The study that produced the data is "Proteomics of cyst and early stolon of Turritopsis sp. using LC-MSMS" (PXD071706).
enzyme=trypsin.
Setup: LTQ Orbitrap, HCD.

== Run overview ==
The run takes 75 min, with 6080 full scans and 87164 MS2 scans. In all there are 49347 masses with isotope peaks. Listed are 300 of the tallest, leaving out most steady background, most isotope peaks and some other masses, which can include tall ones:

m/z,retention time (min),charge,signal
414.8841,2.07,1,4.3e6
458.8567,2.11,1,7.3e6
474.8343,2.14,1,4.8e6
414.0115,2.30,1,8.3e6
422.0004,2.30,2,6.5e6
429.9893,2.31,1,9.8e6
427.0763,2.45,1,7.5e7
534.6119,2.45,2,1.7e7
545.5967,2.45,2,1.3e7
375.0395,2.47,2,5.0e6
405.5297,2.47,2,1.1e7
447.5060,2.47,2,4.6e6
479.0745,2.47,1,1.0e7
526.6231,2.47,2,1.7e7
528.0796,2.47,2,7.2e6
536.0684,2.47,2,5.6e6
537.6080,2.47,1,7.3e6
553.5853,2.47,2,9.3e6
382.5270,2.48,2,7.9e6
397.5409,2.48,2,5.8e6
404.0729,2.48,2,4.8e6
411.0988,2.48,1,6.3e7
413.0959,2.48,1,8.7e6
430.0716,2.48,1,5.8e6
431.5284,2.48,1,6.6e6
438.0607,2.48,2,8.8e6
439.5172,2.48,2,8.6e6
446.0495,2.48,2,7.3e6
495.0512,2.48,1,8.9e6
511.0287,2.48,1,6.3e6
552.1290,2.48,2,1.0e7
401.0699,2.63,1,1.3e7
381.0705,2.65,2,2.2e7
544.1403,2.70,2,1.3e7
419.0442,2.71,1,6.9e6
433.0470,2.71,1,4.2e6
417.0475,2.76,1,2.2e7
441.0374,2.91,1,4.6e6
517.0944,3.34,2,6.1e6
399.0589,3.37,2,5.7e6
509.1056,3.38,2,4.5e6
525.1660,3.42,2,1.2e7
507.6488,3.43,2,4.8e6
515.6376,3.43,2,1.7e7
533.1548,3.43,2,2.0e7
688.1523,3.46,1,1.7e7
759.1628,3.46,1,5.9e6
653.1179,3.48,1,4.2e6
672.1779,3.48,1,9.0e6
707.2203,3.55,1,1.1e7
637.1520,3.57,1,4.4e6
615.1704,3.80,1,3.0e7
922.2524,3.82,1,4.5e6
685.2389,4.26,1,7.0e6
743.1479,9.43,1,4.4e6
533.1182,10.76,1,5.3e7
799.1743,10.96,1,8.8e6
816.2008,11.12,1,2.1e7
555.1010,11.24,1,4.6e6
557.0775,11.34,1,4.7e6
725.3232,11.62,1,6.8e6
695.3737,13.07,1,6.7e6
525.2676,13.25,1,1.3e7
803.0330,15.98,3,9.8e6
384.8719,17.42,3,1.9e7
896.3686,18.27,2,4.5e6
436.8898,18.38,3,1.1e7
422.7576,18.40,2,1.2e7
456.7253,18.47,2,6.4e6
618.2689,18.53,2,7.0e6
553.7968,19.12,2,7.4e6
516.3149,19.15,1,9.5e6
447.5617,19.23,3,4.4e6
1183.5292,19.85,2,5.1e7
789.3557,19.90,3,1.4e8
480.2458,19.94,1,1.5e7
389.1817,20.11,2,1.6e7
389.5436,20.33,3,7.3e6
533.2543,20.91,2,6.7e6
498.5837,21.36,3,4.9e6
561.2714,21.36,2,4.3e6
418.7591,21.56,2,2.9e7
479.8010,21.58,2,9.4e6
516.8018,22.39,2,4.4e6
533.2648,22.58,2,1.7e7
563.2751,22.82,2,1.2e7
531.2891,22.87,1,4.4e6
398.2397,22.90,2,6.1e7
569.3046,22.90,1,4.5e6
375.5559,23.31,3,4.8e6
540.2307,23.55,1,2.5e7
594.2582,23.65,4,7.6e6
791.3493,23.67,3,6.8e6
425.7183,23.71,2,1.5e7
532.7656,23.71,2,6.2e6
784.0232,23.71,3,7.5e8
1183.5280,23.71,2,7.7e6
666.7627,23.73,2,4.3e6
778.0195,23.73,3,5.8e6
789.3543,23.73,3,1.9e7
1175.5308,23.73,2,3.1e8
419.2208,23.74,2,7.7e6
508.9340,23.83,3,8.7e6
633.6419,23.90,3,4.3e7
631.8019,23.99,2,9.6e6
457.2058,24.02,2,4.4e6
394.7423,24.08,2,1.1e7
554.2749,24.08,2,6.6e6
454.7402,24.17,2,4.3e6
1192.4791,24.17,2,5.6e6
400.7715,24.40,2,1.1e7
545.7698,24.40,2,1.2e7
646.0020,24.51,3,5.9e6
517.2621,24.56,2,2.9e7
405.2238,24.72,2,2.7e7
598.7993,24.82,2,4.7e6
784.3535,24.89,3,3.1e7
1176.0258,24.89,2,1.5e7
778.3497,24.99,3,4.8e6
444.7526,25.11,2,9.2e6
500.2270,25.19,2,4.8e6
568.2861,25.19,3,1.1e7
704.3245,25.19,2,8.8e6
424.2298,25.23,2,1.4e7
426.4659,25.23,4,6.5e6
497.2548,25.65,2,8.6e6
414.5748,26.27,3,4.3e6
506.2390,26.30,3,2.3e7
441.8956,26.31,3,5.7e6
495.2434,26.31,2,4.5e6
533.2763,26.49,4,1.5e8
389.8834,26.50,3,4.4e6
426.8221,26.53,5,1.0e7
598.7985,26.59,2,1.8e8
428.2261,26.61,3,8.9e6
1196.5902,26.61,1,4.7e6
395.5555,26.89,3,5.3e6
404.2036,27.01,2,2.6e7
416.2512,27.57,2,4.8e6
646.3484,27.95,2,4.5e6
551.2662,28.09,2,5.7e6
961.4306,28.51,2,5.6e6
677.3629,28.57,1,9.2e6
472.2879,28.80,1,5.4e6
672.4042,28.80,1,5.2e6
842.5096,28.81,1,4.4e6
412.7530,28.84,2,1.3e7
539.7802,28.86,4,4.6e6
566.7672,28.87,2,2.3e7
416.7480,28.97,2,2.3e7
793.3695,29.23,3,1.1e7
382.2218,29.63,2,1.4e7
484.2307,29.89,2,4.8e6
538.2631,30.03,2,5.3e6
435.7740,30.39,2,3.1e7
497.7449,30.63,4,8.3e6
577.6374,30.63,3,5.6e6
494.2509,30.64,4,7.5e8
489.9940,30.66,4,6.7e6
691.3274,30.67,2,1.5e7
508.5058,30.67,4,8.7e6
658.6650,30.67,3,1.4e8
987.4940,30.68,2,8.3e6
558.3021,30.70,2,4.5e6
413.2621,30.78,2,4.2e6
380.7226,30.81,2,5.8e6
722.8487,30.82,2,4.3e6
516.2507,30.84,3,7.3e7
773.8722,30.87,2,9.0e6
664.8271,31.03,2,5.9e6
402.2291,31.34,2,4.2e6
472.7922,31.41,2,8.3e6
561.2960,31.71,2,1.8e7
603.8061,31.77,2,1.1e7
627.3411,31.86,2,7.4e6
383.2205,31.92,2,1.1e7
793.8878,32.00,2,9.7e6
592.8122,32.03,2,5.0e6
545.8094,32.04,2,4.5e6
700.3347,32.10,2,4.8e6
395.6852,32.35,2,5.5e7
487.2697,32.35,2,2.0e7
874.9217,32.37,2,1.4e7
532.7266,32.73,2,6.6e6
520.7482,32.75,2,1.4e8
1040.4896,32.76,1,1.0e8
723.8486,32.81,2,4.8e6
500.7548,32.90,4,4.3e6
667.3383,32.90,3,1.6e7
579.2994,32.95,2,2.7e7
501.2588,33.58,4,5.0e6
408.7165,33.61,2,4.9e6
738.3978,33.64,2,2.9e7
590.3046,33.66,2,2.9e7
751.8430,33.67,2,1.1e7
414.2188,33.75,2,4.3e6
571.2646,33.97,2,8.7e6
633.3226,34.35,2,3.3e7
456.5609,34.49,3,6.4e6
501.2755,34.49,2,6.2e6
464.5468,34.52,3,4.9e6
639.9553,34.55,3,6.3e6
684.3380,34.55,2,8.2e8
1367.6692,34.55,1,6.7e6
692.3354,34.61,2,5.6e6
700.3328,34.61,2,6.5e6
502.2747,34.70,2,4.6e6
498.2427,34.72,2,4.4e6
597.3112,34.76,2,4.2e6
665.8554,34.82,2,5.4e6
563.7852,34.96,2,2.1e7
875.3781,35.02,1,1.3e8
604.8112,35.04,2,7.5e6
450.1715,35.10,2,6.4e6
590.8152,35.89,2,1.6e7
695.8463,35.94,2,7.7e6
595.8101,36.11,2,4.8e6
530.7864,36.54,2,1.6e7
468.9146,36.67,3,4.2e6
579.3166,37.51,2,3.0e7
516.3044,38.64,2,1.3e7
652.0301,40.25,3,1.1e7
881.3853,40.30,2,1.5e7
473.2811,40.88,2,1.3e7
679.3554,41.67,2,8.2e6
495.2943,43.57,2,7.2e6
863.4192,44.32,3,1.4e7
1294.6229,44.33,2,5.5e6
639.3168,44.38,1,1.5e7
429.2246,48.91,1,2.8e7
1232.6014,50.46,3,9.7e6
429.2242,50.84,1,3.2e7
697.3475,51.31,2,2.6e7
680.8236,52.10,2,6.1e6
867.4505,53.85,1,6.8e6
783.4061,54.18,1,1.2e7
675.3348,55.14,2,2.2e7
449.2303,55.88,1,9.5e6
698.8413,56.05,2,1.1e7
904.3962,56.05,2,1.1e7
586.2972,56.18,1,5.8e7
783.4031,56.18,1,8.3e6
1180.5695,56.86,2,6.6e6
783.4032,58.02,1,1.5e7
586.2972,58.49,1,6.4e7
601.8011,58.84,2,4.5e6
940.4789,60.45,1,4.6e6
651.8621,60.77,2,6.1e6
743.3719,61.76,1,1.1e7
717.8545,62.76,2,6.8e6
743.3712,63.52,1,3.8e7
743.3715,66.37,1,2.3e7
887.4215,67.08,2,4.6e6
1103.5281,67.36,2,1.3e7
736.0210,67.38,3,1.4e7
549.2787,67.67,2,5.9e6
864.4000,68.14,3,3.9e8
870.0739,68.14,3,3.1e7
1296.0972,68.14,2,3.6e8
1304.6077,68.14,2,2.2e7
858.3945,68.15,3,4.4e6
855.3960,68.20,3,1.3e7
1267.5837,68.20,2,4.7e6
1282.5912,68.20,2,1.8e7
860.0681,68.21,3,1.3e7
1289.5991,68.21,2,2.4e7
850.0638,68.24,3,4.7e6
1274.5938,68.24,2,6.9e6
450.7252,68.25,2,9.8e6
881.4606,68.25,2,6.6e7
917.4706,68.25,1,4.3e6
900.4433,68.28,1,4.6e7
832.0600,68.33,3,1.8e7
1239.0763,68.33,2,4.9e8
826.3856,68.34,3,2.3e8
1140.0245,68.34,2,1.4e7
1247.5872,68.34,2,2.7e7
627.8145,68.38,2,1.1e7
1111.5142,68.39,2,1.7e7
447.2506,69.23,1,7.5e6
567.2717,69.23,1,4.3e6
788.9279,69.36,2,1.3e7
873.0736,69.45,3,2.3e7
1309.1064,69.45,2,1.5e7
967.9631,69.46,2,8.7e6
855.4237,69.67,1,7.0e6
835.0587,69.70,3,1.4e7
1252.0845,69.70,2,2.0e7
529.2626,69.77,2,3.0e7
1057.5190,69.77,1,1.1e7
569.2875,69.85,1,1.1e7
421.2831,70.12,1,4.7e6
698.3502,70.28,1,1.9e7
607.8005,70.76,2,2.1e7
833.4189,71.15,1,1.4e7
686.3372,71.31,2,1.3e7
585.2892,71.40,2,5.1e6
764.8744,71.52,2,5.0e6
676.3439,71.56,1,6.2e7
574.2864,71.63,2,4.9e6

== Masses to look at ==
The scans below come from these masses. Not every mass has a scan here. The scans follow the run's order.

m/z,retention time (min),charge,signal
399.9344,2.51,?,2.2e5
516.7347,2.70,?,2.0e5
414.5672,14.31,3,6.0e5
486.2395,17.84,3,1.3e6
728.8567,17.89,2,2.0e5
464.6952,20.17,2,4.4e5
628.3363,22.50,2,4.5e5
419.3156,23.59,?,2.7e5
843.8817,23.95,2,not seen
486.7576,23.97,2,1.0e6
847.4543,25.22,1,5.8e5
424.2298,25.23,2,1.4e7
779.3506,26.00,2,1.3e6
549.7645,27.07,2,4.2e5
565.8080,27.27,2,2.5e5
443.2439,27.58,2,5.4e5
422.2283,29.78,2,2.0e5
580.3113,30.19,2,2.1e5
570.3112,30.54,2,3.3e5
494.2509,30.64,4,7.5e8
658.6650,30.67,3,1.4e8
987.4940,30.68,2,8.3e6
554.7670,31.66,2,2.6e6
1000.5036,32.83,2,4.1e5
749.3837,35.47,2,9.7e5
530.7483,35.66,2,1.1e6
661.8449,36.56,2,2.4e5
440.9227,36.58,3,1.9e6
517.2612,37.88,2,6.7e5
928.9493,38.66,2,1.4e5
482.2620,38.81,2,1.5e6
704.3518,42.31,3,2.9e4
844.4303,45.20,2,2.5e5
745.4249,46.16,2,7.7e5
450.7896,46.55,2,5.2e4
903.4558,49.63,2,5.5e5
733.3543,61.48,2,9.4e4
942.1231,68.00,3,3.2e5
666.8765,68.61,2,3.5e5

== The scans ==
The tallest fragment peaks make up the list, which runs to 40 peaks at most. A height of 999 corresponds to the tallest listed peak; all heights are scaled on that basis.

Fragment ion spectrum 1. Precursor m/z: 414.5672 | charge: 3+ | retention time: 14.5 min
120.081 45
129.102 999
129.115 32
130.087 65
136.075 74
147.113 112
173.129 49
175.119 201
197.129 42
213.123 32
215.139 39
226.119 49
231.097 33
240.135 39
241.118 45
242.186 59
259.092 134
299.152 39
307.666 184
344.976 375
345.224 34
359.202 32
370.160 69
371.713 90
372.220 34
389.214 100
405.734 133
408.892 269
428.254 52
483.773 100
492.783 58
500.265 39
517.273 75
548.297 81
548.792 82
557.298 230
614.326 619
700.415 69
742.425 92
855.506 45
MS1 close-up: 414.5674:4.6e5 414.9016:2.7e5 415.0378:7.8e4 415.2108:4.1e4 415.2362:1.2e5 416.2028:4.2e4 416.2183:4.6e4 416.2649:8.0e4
Interpretation: KEQ(deam)IKPQVDR
P(correct): 99%
Other candidates: nothing close
Peak identities:
- Imm-R, 129.12
- y1, 175.12
- internal PQ, 226.12
- internal EQ(deam)-CO, 231.10
- b2-H2O, 240.14
- b2-NH3, 241.12
- internal IK, 242.19
- internal EQ(deam), 259.09
- y5-NH3^2, 299.15
- y5^2, 307.67
- b3-NH3, 370.16
- y6^2, 371.71
- y3, 389.21
- precursor-NH3^3, 408.89
- y7^2, 428.25
- y8-H2O^2, 483.77
- y8^2, 492.78
- b4, 500.27
- y4, 517.27
- y9-H2O^2, 548.30
- y9-NH3^2, 548.79
- y9^2, 557.30
- y5, 614.33
- y6, 742.43
- y7, 855.51

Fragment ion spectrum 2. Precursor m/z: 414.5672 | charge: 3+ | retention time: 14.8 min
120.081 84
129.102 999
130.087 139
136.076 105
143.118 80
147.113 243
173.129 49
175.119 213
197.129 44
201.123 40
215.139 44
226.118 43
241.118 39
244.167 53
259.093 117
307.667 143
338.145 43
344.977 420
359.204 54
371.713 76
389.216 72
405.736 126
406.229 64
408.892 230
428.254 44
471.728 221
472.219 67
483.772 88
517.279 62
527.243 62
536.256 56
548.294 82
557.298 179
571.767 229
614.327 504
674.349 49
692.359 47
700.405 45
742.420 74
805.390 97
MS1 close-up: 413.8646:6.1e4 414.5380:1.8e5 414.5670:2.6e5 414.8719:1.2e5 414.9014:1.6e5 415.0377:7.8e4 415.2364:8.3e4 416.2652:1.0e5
Same precursor as scan 1 and at about the same time. The peaks in common include scan 1's y3, y4, y5, y5^2, y6, y6^2, y7^2 and y9^2.
Interpretation: KEQ(deam)IKPQVDR
P(correct): 98%
Other candidates: nothing close
Peak identities:
- y1, 175.12
- b2-NH3, 241.12
- y5^2, 307.67
- y6^2, 371.71
- y3, 389.22
- precursor-NH3^3, 408.89
- y7^2, 428.25
- y8-H2O^2, 483.77
- y4, 517.28
- y9-H2O^2, 548.29
- y9^2, 557.30
- y5, 614.33
- y6, 742.42

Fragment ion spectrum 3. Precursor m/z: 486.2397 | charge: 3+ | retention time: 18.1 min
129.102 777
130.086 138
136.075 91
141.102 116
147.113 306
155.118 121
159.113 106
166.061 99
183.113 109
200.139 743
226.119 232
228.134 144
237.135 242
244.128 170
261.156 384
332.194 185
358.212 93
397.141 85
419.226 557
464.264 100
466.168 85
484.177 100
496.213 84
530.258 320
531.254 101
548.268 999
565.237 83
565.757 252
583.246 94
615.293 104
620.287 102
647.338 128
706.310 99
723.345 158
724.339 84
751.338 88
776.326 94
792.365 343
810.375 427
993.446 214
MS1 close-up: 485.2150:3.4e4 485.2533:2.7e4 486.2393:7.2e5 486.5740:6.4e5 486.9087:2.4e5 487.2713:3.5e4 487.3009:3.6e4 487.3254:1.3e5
Interpretation: NIVHGSDSVESANK
P(correct): 99%
Other candidates: nothing close
Peak identities:
- y1-H2O, 129.10
- y1-NH3, 130.09
- y1, 147.11
- a2, 200.14
- b2, 228.13
- internal VH, 237.14
- y2-NH3, 244.13
- y2, 261.16
- y3, 332.19
- y4, 419.23
- b4, 464.26
- y5-H2O, 530.26
- y5, 548.27
- y11^2, 565.76
- y12^2, 615.29
- y6, 647.34
- b7-NH3, 706.31
- b7, 723.35
- b8-H2O, 792.37
- b8, 810.38
- y10, 993.45

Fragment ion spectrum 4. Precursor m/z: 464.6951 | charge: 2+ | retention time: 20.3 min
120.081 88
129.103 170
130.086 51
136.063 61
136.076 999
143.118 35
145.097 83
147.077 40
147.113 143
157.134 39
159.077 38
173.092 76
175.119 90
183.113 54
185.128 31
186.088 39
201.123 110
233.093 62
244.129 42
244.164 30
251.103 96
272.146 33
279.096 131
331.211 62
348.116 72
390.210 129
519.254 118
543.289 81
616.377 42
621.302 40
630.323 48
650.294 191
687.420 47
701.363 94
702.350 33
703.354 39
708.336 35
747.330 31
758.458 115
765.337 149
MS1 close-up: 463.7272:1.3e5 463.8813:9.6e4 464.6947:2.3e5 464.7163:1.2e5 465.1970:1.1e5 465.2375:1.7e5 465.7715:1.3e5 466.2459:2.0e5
Interpretation: none found

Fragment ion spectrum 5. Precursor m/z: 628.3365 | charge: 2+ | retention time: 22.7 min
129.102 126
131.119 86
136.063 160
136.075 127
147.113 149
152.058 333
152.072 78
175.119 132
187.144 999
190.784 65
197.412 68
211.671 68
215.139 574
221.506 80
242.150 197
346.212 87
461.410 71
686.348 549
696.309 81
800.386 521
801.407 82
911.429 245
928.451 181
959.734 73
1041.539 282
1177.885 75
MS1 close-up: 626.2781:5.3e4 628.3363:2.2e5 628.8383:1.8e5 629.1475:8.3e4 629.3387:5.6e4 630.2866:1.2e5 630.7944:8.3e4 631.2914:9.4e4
Interpretation: unidentified

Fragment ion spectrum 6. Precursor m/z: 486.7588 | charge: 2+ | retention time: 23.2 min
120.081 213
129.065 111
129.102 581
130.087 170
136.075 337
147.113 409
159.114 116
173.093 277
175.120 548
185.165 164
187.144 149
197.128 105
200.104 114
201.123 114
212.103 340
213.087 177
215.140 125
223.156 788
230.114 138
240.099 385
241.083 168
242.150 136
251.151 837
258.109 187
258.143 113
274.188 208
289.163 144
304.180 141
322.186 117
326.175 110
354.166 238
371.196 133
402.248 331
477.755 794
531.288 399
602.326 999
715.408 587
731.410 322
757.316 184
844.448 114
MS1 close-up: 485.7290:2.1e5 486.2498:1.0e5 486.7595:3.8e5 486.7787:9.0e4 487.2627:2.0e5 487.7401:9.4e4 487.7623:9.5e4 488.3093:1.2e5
Interpretation: QEIAEINR
P(correct): 99%
Other candidates: nothing close
Peak identities:
- y1, 175.12
- a2, 230.11
- b2-H2O, 240.10
- b2-NH3, 241.08
- b2, 258.11
- y2, 289.16
- b3-NH3, 354.17
- b3, 371.20
- y3, 402.25
- precursor-H2O^2, 477.76
- y4, 531.29
- y5, 602.33
- y6, 715.41
- y7, 844.45

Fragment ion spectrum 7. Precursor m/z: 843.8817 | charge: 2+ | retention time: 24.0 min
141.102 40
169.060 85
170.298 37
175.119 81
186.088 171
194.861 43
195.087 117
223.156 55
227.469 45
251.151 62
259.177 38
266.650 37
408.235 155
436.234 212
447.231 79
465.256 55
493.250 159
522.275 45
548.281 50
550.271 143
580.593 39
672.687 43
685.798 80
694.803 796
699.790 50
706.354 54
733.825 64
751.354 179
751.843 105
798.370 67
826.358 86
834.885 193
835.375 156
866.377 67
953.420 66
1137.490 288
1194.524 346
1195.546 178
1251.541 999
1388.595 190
Interpretation: GQLHGGPSSC(cam)SATGTNR
P(correct): 99%
Other candidates: nothing close
Peak identities:
- b2-NH3, 169.06
- y1, 175.12
- b2, 186.09
- internal HG, 195.09
- internal LH-CO, 223.16
- internal LH, 251.15
- a4, 408.24
- b4, 436.23
- y4, 447.23
- a5, 465.26
- b5, 493.25
- y5, 548.28
- b6, 550.27
- y14-H2O^2, 685.80
- y14^2, 694.80
- y7, 706.35
- y15^2, 751.35
- precursor-H2O^2, 834.89
- precursor-NH3^2, 835.38
- y8, 866.38
- y9, 953.42
- y11, 1137.49
- y12, 1194.52
- y13, 1251.54
- y14, 1388.60

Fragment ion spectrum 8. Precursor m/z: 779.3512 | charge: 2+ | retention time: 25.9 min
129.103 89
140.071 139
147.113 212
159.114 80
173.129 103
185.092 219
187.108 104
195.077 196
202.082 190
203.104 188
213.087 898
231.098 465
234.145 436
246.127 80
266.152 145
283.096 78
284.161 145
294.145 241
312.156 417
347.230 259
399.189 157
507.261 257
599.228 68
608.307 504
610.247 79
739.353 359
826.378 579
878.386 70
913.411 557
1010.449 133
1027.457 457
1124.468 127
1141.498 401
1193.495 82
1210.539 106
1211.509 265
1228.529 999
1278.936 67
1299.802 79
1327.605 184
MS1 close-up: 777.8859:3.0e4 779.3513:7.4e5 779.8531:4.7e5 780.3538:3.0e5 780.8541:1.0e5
Interpretation: ETVSEVSSMTC(cam)LSK
P(correct): 90%
Other candidates: nothing close
Peak identities:
- y1-H2O, 129.10
- y1, 147.11
- internal VS-CO, 159.11
- internal VS, 187.11
- a2, 203.10
- b2-H2O, 213.09
- b2, 231.10
- y2, 234.15
- b3-H2O, 312.16
- y3, 347.23
- b4-H2O, 399.19
- y4, 507.26
- y5, 608.31
- y6, 739.35
- y7, 826.38
- y8, 913.41
- y11-H2O, 1210.54

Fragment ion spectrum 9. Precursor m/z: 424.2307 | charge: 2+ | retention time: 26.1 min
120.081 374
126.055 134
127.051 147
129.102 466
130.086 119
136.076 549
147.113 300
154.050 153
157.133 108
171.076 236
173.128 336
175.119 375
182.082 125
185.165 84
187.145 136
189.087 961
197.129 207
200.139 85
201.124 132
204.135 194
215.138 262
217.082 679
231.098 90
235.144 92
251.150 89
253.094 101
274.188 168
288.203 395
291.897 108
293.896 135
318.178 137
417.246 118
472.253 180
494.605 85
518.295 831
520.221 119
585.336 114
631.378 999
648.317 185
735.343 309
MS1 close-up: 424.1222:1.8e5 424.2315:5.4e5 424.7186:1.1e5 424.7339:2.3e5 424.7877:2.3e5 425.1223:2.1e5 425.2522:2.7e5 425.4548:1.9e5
Interpretation: SEITELR
P(correct): 85%
Other candidates: none of these (confidence 15%)
Peak identities:
- y1, 175.12
- internal IT-CO, 187.15
- a2, 189.09
- internal IT-H2O, 197.13
- internal IT, 215.14
- b2, 217.08
- internal TE, 231.10
- y2, 288.20
- y3, 417.25
- y4, 518.30
- y5, 631.38

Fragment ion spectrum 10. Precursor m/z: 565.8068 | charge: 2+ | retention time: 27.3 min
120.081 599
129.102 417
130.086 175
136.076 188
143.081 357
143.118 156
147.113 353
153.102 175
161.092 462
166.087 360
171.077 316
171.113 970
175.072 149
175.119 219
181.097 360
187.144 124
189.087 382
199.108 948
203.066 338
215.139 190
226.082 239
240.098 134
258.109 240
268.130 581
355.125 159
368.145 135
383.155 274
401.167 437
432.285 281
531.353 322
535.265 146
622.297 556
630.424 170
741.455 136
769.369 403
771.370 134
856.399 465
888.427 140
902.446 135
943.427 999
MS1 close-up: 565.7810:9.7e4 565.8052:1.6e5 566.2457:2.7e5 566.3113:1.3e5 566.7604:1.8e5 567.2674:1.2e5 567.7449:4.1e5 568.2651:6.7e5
Interpretation: ENEQVVATLK
P(correct): 90%
Other candidates: nothing close
Peak identities:
- y1-H2O, 129.10
- y1-NH3, 130.09
- y1, 147.11
- b2-H2O, 226.08
- b3-H2O, 355.13
- y4, 432.29
- y5, 531.35
- y6, 630.42
- y7-NH3, 741.46

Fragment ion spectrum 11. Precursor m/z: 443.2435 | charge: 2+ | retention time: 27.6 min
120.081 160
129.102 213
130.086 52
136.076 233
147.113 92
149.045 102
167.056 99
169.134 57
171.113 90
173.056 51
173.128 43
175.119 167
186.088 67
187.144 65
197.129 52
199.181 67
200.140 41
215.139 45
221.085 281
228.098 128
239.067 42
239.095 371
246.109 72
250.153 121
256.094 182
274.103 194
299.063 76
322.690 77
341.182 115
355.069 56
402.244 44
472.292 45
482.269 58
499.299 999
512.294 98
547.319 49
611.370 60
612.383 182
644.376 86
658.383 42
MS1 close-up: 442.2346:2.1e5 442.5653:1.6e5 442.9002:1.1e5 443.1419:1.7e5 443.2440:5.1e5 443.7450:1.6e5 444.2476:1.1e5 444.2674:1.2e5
Interpretation: DGTLPLNR
P(correct): 95%
Other candidates: nothing close
Peak identities:
- b2, 173.06
- y1, 175.12
- internal TL-CO, 187.14
- internal TL-H2O, 197.13
- internal TL, 215.14
- a3, 246.11
- y4^2, 250.15
- b3-H2O, 256.09
- b3, 274.10
- y3, 402.24
- y4-NH3, 482.27
- y4, 499.30
- y5, 612.38

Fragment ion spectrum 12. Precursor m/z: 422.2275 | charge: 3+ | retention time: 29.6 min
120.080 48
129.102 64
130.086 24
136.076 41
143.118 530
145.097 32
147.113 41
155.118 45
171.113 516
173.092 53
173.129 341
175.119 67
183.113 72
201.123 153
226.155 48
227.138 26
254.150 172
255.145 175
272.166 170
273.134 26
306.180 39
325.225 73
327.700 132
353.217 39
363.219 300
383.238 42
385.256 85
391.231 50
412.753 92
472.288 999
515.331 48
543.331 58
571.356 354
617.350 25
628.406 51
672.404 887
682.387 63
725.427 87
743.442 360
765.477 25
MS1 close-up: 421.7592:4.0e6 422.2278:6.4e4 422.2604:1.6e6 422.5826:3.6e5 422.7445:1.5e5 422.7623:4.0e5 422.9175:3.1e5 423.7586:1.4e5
Interpretation: unknown

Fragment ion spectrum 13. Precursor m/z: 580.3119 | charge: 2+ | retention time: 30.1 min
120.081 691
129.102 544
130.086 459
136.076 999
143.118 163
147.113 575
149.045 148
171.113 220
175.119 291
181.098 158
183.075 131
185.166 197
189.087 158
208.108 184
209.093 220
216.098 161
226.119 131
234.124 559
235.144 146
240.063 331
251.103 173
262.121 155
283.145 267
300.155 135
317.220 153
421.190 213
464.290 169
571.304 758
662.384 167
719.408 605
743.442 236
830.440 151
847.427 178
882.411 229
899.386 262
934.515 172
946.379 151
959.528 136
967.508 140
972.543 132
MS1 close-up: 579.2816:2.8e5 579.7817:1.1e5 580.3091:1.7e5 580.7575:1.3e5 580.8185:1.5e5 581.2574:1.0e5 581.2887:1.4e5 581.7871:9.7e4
Interpretation: QPSQGPTFGIK
P(correct): 95%
Other candidates: nothing close
Peak identities:
- Imm-F, 120.08
- y1-H2O, 129.10
- y1-NH3, 130.09
- internal GI-CO, 143.12
- y1, 147.11
- internal GI, 171.11
- b2-H2O, 208.11
- b2-NH3, 209.09
- internal SQ, 216.10
- b2, 226.12
- y3, 317.22
- y4, 464.29
- precursor-H2O^2, 571.30
- y6, 662.38
- y7, 719.41
- y8-NH3, 830.44
- b9-H2O, 882.41
- y9, 934.52

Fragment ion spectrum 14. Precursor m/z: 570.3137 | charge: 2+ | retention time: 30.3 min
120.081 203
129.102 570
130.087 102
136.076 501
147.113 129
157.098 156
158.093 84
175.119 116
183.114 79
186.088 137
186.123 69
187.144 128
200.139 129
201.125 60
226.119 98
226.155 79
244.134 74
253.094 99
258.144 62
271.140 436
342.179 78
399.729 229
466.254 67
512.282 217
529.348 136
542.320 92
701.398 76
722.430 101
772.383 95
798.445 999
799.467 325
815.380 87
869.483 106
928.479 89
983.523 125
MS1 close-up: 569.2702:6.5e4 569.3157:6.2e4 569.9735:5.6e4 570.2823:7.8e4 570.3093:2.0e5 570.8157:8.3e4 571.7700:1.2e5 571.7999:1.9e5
Interpretation: GVNAPGDVALAR
P(correct): 99%
Other candidates: nothing close
Peak identities:
- a2, 129.10
- b2, 157.10
- y1-NH3, 158.09
- y1, 175.12
- internal NA, 186.09
- internal APG, 226.12
- b3, 271.14
- b4, 342.18
- y8^2, 399.73
- y5, 529.35
- y7, 701.40
- y8, 798.45
- y9, 869.48
- y10, 983.52

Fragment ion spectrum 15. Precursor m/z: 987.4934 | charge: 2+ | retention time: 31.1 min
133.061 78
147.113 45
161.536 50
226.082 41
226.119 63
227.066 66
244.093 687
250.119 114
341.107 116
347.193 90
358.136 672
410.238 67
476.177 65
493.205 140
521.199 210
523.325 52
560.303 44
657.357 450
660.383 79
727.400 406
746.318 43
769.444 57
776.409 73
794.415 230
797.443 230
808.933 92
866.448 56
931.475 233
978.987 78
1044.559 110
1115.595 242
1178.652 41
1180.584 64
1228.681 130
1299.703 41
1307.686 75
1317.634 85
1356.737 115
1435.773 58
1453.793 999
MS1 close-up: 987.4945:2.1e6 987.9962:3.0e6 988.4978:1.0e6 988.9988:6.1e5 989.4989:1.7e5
Interpretation: DQNYPGAIAIHHPNVAEK
P(correct): 99%
Other candidates: nothing close
Peak identities:
- y1, 147.11
- b2-H2O, 226.08
- internal PGA, 226.12
- b2-NH3, 227.07
- b2, 244.09
- b3-NH3, 341.11
- y3, 347.19
- b3, 358.14
- internal PGAIA, 410.24
- a4, 493.21
- b4, 521.20
- internal PGAIAI, 523.33
- y5, 560.30
- y6, 657.36
- y14^2, 727.40
- b7, 746.32
- y7-H2O, 776.41
- y7, 794.42
- y15^2, 808.93
- y8, 931.48
- precursor-NH3^2, 978.99
- y9, 1044.56
- y10, 1115.60
- b11, 1180.58
- y11, 1228.68
- b12, 1317.63
- y13, 1356.74
- y14-H2O, 1435.77
- y14, 1453.79

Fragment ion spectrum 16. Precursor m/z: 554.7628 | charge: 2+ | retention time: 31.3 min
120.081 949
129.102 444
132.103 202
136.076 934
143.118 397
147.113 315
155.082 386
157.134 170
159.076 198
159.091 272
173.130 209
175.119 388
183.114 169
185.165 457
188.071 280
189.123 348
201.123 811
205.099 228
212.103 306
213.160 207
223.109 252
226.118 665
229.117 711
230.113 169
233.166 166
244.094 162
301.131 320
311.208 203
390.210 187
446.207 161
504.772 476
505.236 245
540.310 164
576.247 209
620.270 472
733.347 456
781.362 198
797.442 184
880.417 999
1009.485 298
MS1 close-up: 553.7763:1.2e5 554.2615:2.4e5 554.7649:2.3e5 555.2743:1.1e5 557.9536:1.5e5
Interpretation: no confident match

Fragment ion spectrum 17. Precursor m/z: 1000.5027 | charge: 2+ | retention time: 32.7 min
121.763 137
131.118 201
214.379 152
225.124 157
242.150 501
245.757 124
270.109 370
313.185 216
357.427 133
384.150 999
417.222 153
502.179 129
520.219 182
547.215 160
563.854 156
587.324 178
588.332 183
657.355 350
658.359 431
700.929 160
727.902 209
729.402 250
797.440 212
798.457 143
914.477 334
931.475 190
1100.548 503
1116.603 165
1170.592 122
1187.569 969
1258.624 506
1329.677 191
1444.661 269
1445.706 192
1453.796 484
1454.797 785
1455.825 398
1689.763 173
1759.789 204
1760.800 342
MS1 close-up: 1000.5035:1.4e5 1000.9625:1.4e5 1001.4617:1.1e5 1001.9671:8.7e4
Interpretation: (+26)-DQNYPGAIAIHHPNVAEK
P(correct): 35%
Other candidates: none of these (confidence 65%)
Peak identities:
- internal GAI, 242.15
- b2, 270.11
- internal GAIA, 313.19
- b3, 384.15
- b4, 547.22
- y6, 657.36
- y8, 931.48
- y14, 1453.80
- y14 13C, 1454.80

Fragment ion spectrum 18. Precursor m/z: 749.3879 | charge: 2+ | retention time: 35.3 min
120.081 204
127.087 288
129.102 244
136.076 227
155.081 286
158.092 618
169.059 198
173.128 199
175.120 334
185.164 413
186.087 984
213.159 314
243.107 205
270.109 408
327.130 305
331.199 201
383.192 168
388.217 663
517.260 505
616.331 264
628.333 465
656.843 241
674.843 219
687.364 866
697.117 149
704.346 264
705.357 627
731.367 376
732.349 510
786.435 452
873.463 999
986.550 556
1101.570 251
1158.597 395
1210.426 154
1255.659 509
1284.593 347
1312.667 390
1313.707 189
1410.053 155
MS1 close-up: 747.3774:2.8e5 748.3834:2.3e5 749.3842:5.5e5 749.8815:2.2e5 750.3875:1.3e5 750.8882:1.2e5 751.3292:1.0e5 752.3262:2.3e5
Interpretation: NAGPGDLSVAVEGPSK
P(correct): 99%
Other candidates: nothing close
Peak identities:
- internal GP-CO, 127.09
- y1-H2O, 129.10
- internal GP, 155.08
- a2, 158.09
- b2-NH3, 169.06
- b2, 186.09
- b3, 243.11
- internal PGD, 270.11
- internal GPGD, 327.13
- y3, 331.20
- internal PGDL, 383.19
- y4, 388.22
- y5, 517.26
- y6, 616.33
- y13^2, 628.33
- y14^2, 656.84
- y7, 687.36
- y8, 786.44
- y9, 873.46
- y10, 986.55
- y11, 1101.57
- y12, 1158.60
- y13, 1255.66
- y14, 1312.67

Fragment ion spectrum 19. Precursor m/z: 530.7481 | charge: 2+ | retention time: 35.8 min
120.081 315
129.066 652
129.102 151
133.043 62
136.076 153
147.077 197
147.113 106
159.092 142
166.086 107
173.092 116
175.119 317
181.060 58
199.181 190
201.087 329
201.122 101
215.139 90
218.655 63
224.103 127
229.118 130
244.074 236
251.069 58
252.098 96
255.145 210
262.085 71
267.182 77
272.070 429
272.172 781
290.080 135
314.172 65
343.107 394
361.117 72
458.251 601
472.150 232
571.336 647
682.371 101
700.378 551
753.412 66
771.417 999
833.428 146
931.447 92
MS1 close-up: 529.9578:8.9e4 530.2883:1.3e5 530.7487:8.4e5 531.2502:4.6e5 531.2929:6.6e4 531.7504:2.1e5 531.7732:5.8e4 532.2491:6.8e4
Interpretation: EC(cam)AELWPR
P(correct): 99%
Other candidates: nothing close
Peak identities:
- Imm-C(cam), 133.04
- Imm-W, 159.09
- internal AE-CO, 173.09
- y1, 175.12
- internal AE, 201.09
- y2-NH3, 255.15
- a2, 262.09
- b2-H2O, 272.07
- y2, 272.17
- b2, 290.08
- internal AEL, 314.17
- b3-H2O, 343.11
- b3, 361.12
- y3, 458.25
- b4-H2O, 472.15
- y4, 571.34
- y5-H2O, 682.37
- y5, 700.38
- y6, 771.42
- y7, 931.45

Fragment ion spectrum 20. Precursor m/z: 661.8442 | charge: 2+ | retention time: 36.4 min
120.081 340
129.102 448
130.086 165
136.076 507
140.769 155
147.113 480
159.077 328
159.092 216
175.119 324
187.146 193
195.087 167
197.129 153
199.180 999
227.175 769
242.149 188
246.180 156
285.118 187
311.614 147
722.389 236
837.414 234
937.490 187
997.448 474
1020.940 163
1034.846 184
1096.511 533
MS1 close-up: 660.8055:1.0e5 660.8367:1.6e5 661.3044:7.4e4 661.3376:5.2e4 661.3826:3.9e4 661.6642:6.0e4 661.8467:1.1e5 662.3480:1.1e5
Interpretation: ILVC(cam)DNGTGFVK
P(correct): 85%
Other candidates: IIVC(cam)DNGTGFVK (confidence 15%)
Peak identities (first sequence):
- Imm-F, 120.08
- y1-H2O, 129.10
- y1-NH3, 130.09
- y1, 147.11
- internal GT, 159.08
- a2, 199.18
- b2, 227.18
- y2, 246.18
- y7, 722.39
- y8, 837.41
- y9, 997.45
- y10, 1096.51

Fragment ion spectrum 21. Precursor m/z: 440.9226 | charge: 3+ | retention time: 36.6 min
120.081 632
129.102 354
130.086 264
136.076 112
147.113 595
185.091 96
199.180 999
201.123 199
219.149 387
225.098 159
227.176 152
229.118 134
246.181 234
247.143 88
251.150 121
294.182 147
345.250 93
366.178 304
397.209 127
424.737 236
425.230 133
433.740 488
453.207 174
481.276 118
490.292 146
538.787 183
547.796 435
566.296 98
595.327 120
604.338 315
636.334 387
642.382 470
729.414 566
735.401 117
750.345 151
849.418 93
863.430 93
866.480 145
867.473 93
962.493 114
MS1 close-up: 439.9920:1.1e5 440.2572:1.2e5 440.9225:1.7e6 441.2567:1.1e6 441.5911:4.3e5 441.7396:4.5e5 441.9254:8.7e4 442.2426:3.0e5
Interpretation: LIDLHSPAEVVK
P(correct): 99%
Other candidates: nothing close
Peak identities:
- y1-H2O, 129.10
- y1-NH3, 130.09
- y1, 147.11
- internal SP, 185.09
- a2, 199.18
- internal ID-CO, 201.12
- internal HS, 225.10
- b2, 227.18
- internal ID, 229.12
- y2, 246.18
- internal LH, 251.15
- y3, 345.25
- internal DLH, 366.18
- internal PAEV, 397.21
- y8-H2O^2, 424.74
- y8-NH3^2, 425.23
- y8^2, 433.74
- internal DLHS, 453.21
- y9-H2O^2, 481.28
- y10-H2O^2, 538.79
- y10^2, 547.80
- y11-H2O^2, 595.33
- y11^2, 604.34
- y6, 642.38
- y7, 729.41
- y8, 866.48

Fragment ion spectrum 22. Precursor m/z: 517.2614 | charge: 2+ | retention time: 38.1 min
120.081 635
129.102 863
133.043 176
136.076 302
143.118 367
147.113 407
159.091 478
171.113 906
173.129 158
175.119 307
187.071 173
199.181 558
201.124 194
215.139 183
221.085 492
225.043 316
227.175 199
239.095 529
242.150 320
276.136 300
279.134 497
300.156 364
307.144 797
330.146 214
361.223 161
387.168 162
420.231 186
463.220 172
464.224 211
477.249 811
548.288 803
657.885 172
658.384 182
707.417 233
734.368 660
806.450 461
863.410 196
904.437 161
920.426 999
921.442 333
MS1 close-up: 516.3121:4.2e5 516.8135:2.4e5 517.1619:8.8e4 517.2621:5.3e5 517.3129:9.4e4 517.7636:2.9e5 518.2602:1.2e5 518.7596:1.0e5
Interpretation: LGEWAGLC(cam)K
P(correct): 99%
Other candidates: nothing close
Peak identities:
- y1-H2O, 129.10
- Imm-C(cam), 133.04
- a2, 143.12
- y1, 147.11
- Imm-W, 159.09
- b2, 171.11
- internal GE, 187.07
- internal AGL, 242.15
- b3, 300.16
- y2, 307.14
- internal EWA, 387.17
- y3, 420.23
- y4, 477.25
- y5, 548.29
- y6, 734.37
- y7, 863.41
- y8, 920.43

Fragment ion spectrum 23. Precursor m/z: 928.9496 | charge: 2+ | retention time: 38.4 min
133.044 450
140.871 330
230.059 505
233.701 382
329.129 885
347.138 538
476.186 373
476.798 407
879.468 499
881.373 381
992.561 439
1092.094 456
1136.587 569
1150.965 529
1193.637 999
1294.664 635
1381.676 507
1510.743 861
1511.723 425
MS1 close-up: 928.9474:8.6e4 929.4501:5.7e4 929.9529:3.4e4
Interpretation: C(cam)SVESTGGSIYNVNTIR
P(correct): 90%
Other candidates: nothing close
Peak identities:
- a1, 133.04
- b2-H2O, 230.06
- b3-H2O, 329.13
- b3, 347.14
- b4, 476.19
- y7, 879.47
- y8, 992.56
- y10, 1136.59
- y11, 1193.64
- y12, 1294.66
- y14, 1510.74

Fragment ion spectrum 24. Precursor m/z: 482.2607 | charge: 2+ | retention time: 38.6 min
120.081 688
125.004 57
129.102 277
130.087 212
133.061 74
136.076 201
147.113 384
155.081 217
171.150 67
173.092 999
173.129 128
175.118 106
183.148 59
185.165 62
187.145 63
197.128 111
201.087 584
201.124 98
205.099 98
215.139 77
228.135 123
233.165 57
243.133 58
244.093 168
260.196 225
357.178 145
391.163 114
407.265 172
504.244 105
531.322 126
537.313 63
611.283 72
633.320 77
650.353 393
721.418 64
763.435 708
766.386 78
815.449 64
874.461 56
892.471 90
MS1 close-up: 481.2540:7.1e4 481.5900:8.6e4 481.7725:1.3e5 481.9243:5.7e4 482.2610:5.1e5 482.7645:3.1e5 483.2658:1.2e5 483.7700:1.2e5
Interpretation: AELNEFLK
P(correct): 95%
Other candidates: nothing close
Peak identities:
- Imm-F, 120.08
- y1-H2O, 129.10
- y1-NH3, 130.09
- y1, 147.11
- a2, 173.09
- b2, 201.09
- internal EL-CO, 215.14
- internal LN, 228.14
- internal EL, 243.13
- internal NE, 244.09
- y2, 260.20
- internal ELN, 357.18
- internal NEF, 391.16
- y3, 407.27
- internal LNEF, 504.24
- y5-NH3, 633.32
- y5, 650.35
- y6, 763.44
- y7-H2O, 874.46
- y7, 892.47

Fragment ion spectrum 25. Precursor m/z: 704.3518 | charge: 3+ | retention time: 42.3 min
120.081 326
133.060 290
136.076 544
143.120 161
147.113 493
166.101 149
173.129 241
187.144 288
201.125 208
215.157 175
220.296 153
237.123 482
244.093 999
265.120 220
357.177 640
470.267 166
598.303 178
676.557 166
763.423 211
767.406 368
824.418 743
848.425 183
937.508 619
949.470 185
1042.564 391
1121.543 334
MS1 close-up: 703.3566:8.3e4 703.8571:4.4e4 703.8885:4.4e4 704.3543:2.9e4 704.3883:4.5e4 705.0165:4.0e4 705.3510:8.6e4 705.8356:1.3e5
Interpretation: no confident match

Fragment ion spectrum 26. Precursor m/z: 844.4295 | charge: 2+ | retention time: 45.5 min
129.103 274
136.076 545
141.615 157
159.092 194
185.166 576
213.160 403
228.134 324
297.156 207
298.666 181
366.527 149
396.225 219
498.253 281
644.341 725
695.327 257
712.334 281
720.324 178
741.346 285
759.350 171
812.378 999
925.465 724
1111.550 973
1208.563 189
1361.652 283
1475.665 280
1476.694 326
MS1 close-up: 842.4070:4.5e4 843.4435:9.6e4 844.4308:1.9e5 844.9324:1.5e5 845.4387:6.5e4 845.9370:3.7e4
Interpretation: VLNSYWIAQDSTYK
P(correct): 90%
Other candidates: nothing close
Peak identities:
- y1-H2O, 129.10
- Imm-Y, 136.08
- Imm-W, 159.09
- a2, 185.17
- b2, 213.16
- internal LN, 228.13
- b4-H2O, 396.23
- y4, 498.25
- y6, 741.35
- y7, 812.38
- y8, 925.47
- y9, 1111.55
- y11, 1361.65
- y12, 1475.67

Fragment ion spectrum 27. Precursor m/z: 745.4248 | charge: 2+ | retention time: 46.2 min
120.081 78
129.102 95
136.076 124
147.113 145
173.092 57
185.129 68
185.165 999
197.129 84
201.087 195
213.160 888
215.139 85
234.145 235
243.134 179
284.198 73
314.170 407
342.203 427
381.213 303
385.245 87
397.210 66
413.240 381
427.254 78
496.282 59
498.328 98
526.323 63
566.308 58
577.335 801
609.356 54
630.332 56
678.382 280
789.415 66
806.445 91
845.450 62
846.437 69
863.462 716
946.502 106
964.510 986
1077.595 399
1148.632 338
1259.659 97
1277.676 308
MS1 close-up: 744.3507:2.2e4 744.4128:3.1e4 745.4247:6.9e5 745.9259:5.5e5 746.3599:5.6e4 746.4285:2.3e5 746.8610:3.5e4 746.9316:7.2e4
Interpretation: VLEALTGQTPVFSK
P(correct): 90%
Other candidates: nothing close
Peak identities:
- Imm-F, 120.08
- y1-H2O, 129.10
- y1, 147.11
- internal EA-CO, 173.09
- internal AL, 185.13
- a2, 185.17
- internal PV, 197.13
- internal EA, 201.09
- b2, 213.16
- internal LT, 215.14
- y2, 234.15
- internal LE, 243.13
- internal LEA, 314.17
- b3, 342.20
- y3, 381.21
- a4, 385.25
- b4, 413.24
- internal LEAL, 427.25
- a5, 498.33
- b5, 526.32
- y11-NH3^2, 566.31
- y5, 577.34
- b6-H2O, 609.36
- y12-H2O^2, 630.33
- y6, 678.38
- y7-NH3, 789.42
- y7, 806.45
- y8-H2O, 845.45
- y8-NH3, 846.44
- y8, 863.46
- y9-H2O, 946.50
- y9, 964.51
- y10, 1077.60
- y11, 1148.63
- y12-H2O, 1259.66
- y12, 1277.68

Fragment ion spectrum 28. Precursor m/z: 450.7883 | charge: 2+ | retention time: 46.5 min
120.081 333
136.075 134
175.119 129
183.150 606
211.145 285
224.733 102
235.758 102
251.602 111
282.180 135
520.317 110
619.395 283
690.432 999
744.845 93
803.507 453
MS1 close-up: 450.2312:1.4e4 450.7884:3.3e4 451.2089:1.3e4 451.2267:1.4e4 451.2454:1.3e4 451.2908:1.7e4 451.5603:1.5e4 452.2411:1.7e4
Interpretation: PLAVVVFR
P(correct): 99%
Other candidates: nothing close
Peak identities:
- Imm-F, 120.08
- y1, 175.12
- a2, 183.15
- b2, 211.15
- b3, 282.18
- y5, 619.40
- y6, 690.43
- y7, 803.51

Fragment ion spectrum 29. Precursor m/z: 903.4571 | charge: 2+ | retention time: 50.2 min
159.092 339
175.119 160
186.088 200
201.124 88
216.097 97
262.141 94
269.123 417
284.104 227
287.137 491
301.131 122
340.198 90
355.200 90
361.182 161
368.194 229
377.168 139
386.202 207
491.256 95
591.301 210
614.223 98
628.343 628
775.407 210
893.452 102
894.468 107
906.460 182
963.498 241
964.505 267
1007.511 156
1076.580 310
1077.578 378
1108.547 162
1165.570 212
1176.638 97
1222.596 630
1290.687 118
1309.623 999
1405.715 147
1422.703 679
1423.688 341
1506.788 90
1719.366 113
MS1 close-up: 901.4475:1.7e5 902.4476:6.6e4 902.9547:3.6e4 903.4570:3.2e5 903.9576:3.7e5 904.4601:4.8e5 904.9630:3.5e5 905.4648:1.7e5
Interpretation: GNIVLSGGTTMFPGIADR
P(correct): 90%
Other candidates: nothing close
Peak identities:
- y1, 175.12
- internal LS, 201.12
- internal GGT, 216.10
- y3, 361.18
- y6, 628.34
- y7, 775.41
- precursor-H2O^2, 894.47
- y8, 906.46
- y9, 1007.51
- y10, 1108.55
- y11, 1165.57
- y12, 1222.60
- y13, 1309.62
- y14, 1422.70

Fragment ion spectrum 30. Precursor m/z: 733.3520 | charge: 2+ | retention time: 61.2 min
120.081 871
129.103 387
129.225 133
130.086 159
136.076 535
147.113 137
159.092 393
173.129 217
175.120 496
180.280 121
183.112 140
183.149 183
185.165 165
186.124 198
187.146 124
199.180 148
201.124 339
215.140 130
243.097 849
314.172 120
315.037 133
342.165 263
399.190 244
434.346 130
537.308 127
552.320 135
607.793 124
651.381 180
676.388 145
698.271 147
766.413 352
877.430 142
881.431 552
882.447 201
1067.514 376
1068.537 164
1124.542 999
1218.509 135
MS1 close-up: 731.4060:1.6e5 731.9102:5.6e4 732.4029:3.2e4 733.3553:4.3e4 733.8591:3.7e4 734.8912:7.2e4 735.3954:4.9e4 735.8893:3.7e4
Interpretation: (ac)-AEVGWDDVTYLR
P(correct): 99%
Other candidates: nothing close
Peak identities:
- Imm-Y, 136.08
- Imm-W, 159.09
- internal VT-CO, 173.13
- y1, 175.12
- internal VT-H2O, 183.11
- internal VT, 201.12
- b2, 243.10
- a3, 314.17
- b3, 342.17
- b4, 399.19
- y4, 552.32
- y5, 651.38
- y6, 766.41
- y7, 881.43
- y8, 1067.51
- y9, 1124.54

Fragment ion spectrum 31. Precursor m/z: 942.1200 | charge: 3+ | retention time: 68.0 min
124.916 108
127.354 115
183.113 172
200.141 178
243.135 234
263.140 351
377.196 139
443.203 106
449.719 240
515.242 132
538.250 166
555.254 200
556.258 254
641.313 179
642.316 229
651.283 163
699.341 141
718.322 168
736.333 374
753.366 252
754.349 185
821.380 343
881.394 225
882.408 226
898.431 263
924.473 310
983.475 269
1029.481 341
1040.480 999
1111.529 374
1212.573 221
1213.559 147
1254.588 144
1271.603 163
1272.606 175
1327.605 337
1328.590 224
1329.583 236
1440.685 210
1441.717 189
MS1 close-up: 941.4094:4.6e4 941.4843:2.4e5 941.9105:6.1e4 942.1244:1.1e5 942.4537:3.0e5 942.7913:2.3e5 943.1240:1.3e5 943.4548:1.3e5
Interpretation: QVEVDGAQAMLEILDTAGTEQFTAMR
P(correct): 99%
Other candidates: nothing close
Peak identities:
- a2, 200.14
- internal LE, 243.14
- y3, 377.20
- y10^2, 556.26
- b7, 699.34
- y6-NH3, 736.33
- y6, 753.37
- b9-NH3, 881.39
- y7, 882.41
- b9, 898.43
- y8, 983.48
- b10, 1029.48
- y9, 1040.48
- y10, 1111.53
- y11, 1212.57
- b12-NH3, 1254.59
- b12, 1271.60
- b12 13C, 1272.61
- y12, 1327.61
- y13, 1440.69

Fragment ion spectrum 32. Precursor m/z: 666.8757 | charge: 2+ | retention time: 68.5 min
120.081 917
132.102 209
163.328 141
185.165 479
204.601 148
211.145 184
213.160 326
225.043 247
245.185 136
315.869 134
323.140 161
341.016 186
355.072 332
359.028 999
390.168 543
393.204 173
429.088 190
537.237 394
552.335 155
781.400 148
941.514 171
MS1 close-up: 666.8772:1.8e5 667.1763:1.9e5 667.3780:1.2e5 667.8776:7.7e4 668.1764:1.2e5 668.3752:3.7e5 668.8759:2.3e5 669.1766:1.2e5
Interpretation: LVEPIPYEFII
P(correct): 99%
Other candidates: nothing close
Peak identities:
- Imm-F, 120.08
- y1, 132.10
- a2, 185.17
- b2, 213.16
- y2, 245.19
- b5, 552.34
- y6, 781.40
- b8, 941.51

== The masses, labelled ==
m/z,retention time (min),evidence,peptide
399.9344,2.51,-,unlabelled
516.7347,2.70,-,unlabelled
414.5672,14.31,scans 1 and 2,KEQ(deam)IKPQVDR
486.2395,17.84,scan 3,NIVHGSDSVESANK
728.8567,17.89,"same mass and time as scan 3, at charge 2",NIVHGSDSVESANK
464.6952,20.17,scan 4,unlabelled
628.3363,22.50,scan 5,unlabelled
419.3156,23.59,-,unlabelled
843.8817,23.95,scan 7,GQLHGGPSSC(cam)SATGTNR
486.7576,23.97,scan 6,QEIAEINR
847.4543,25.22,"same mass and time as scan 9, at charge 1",SEITELR
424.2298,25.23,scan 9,SEITELR
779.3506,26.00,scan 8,ETVSEVSSMTC(cam)LSK
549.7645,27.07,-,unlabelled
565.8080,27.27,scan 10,ENEQVVATLK
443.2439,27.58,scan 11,DGTLPLNR
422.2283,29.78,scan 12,unlabelled
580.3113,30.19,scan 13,QPSQGPTFGIK
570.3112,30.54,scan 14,GVNAPGDVALAR
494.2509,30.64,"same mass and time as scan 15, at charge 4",DQNYPGAIAIHHPNVAEK
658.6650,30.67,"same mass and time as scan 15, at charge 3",DQNYPGAIAIHHPNVAEK
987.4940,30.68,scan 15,DQNYPGAIAIHHPNVAEK
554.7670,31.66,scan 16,unlabelled
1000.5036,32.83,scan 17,(+26)-DQNYPGAIAIHHPNVAEK (only a guess)
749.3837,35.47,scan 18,NAGPGDLSVAVEGPSK
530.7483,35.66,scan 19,EC(cam)AELWPR
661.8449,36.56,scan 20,ILVC(cam)DNGTGFVK
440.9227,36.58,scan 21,LIDLHSPAEVVK
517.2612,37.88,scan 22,LGEWAGLC(cam)K
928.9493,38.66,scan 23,C(cam)SVESTGGSIYNVNTIR
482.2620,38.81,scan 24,AELNEFLK
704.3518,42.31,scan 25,unlabelled
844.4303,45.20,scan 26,VLNSYWIAQDSTYK
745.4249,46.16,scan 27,VLEALTGQTPVFSK
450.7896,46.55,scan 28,PLAVVVFR
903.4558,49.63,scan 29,GNIVLSGGTTMFPGIADR
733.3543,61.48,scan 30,(ac)-AEVGWDDVTYLR
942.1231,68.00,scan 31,QVEVDGAQAMLEILDTAGTEQFTAMR
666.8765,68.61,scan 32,LVEPIPYEFII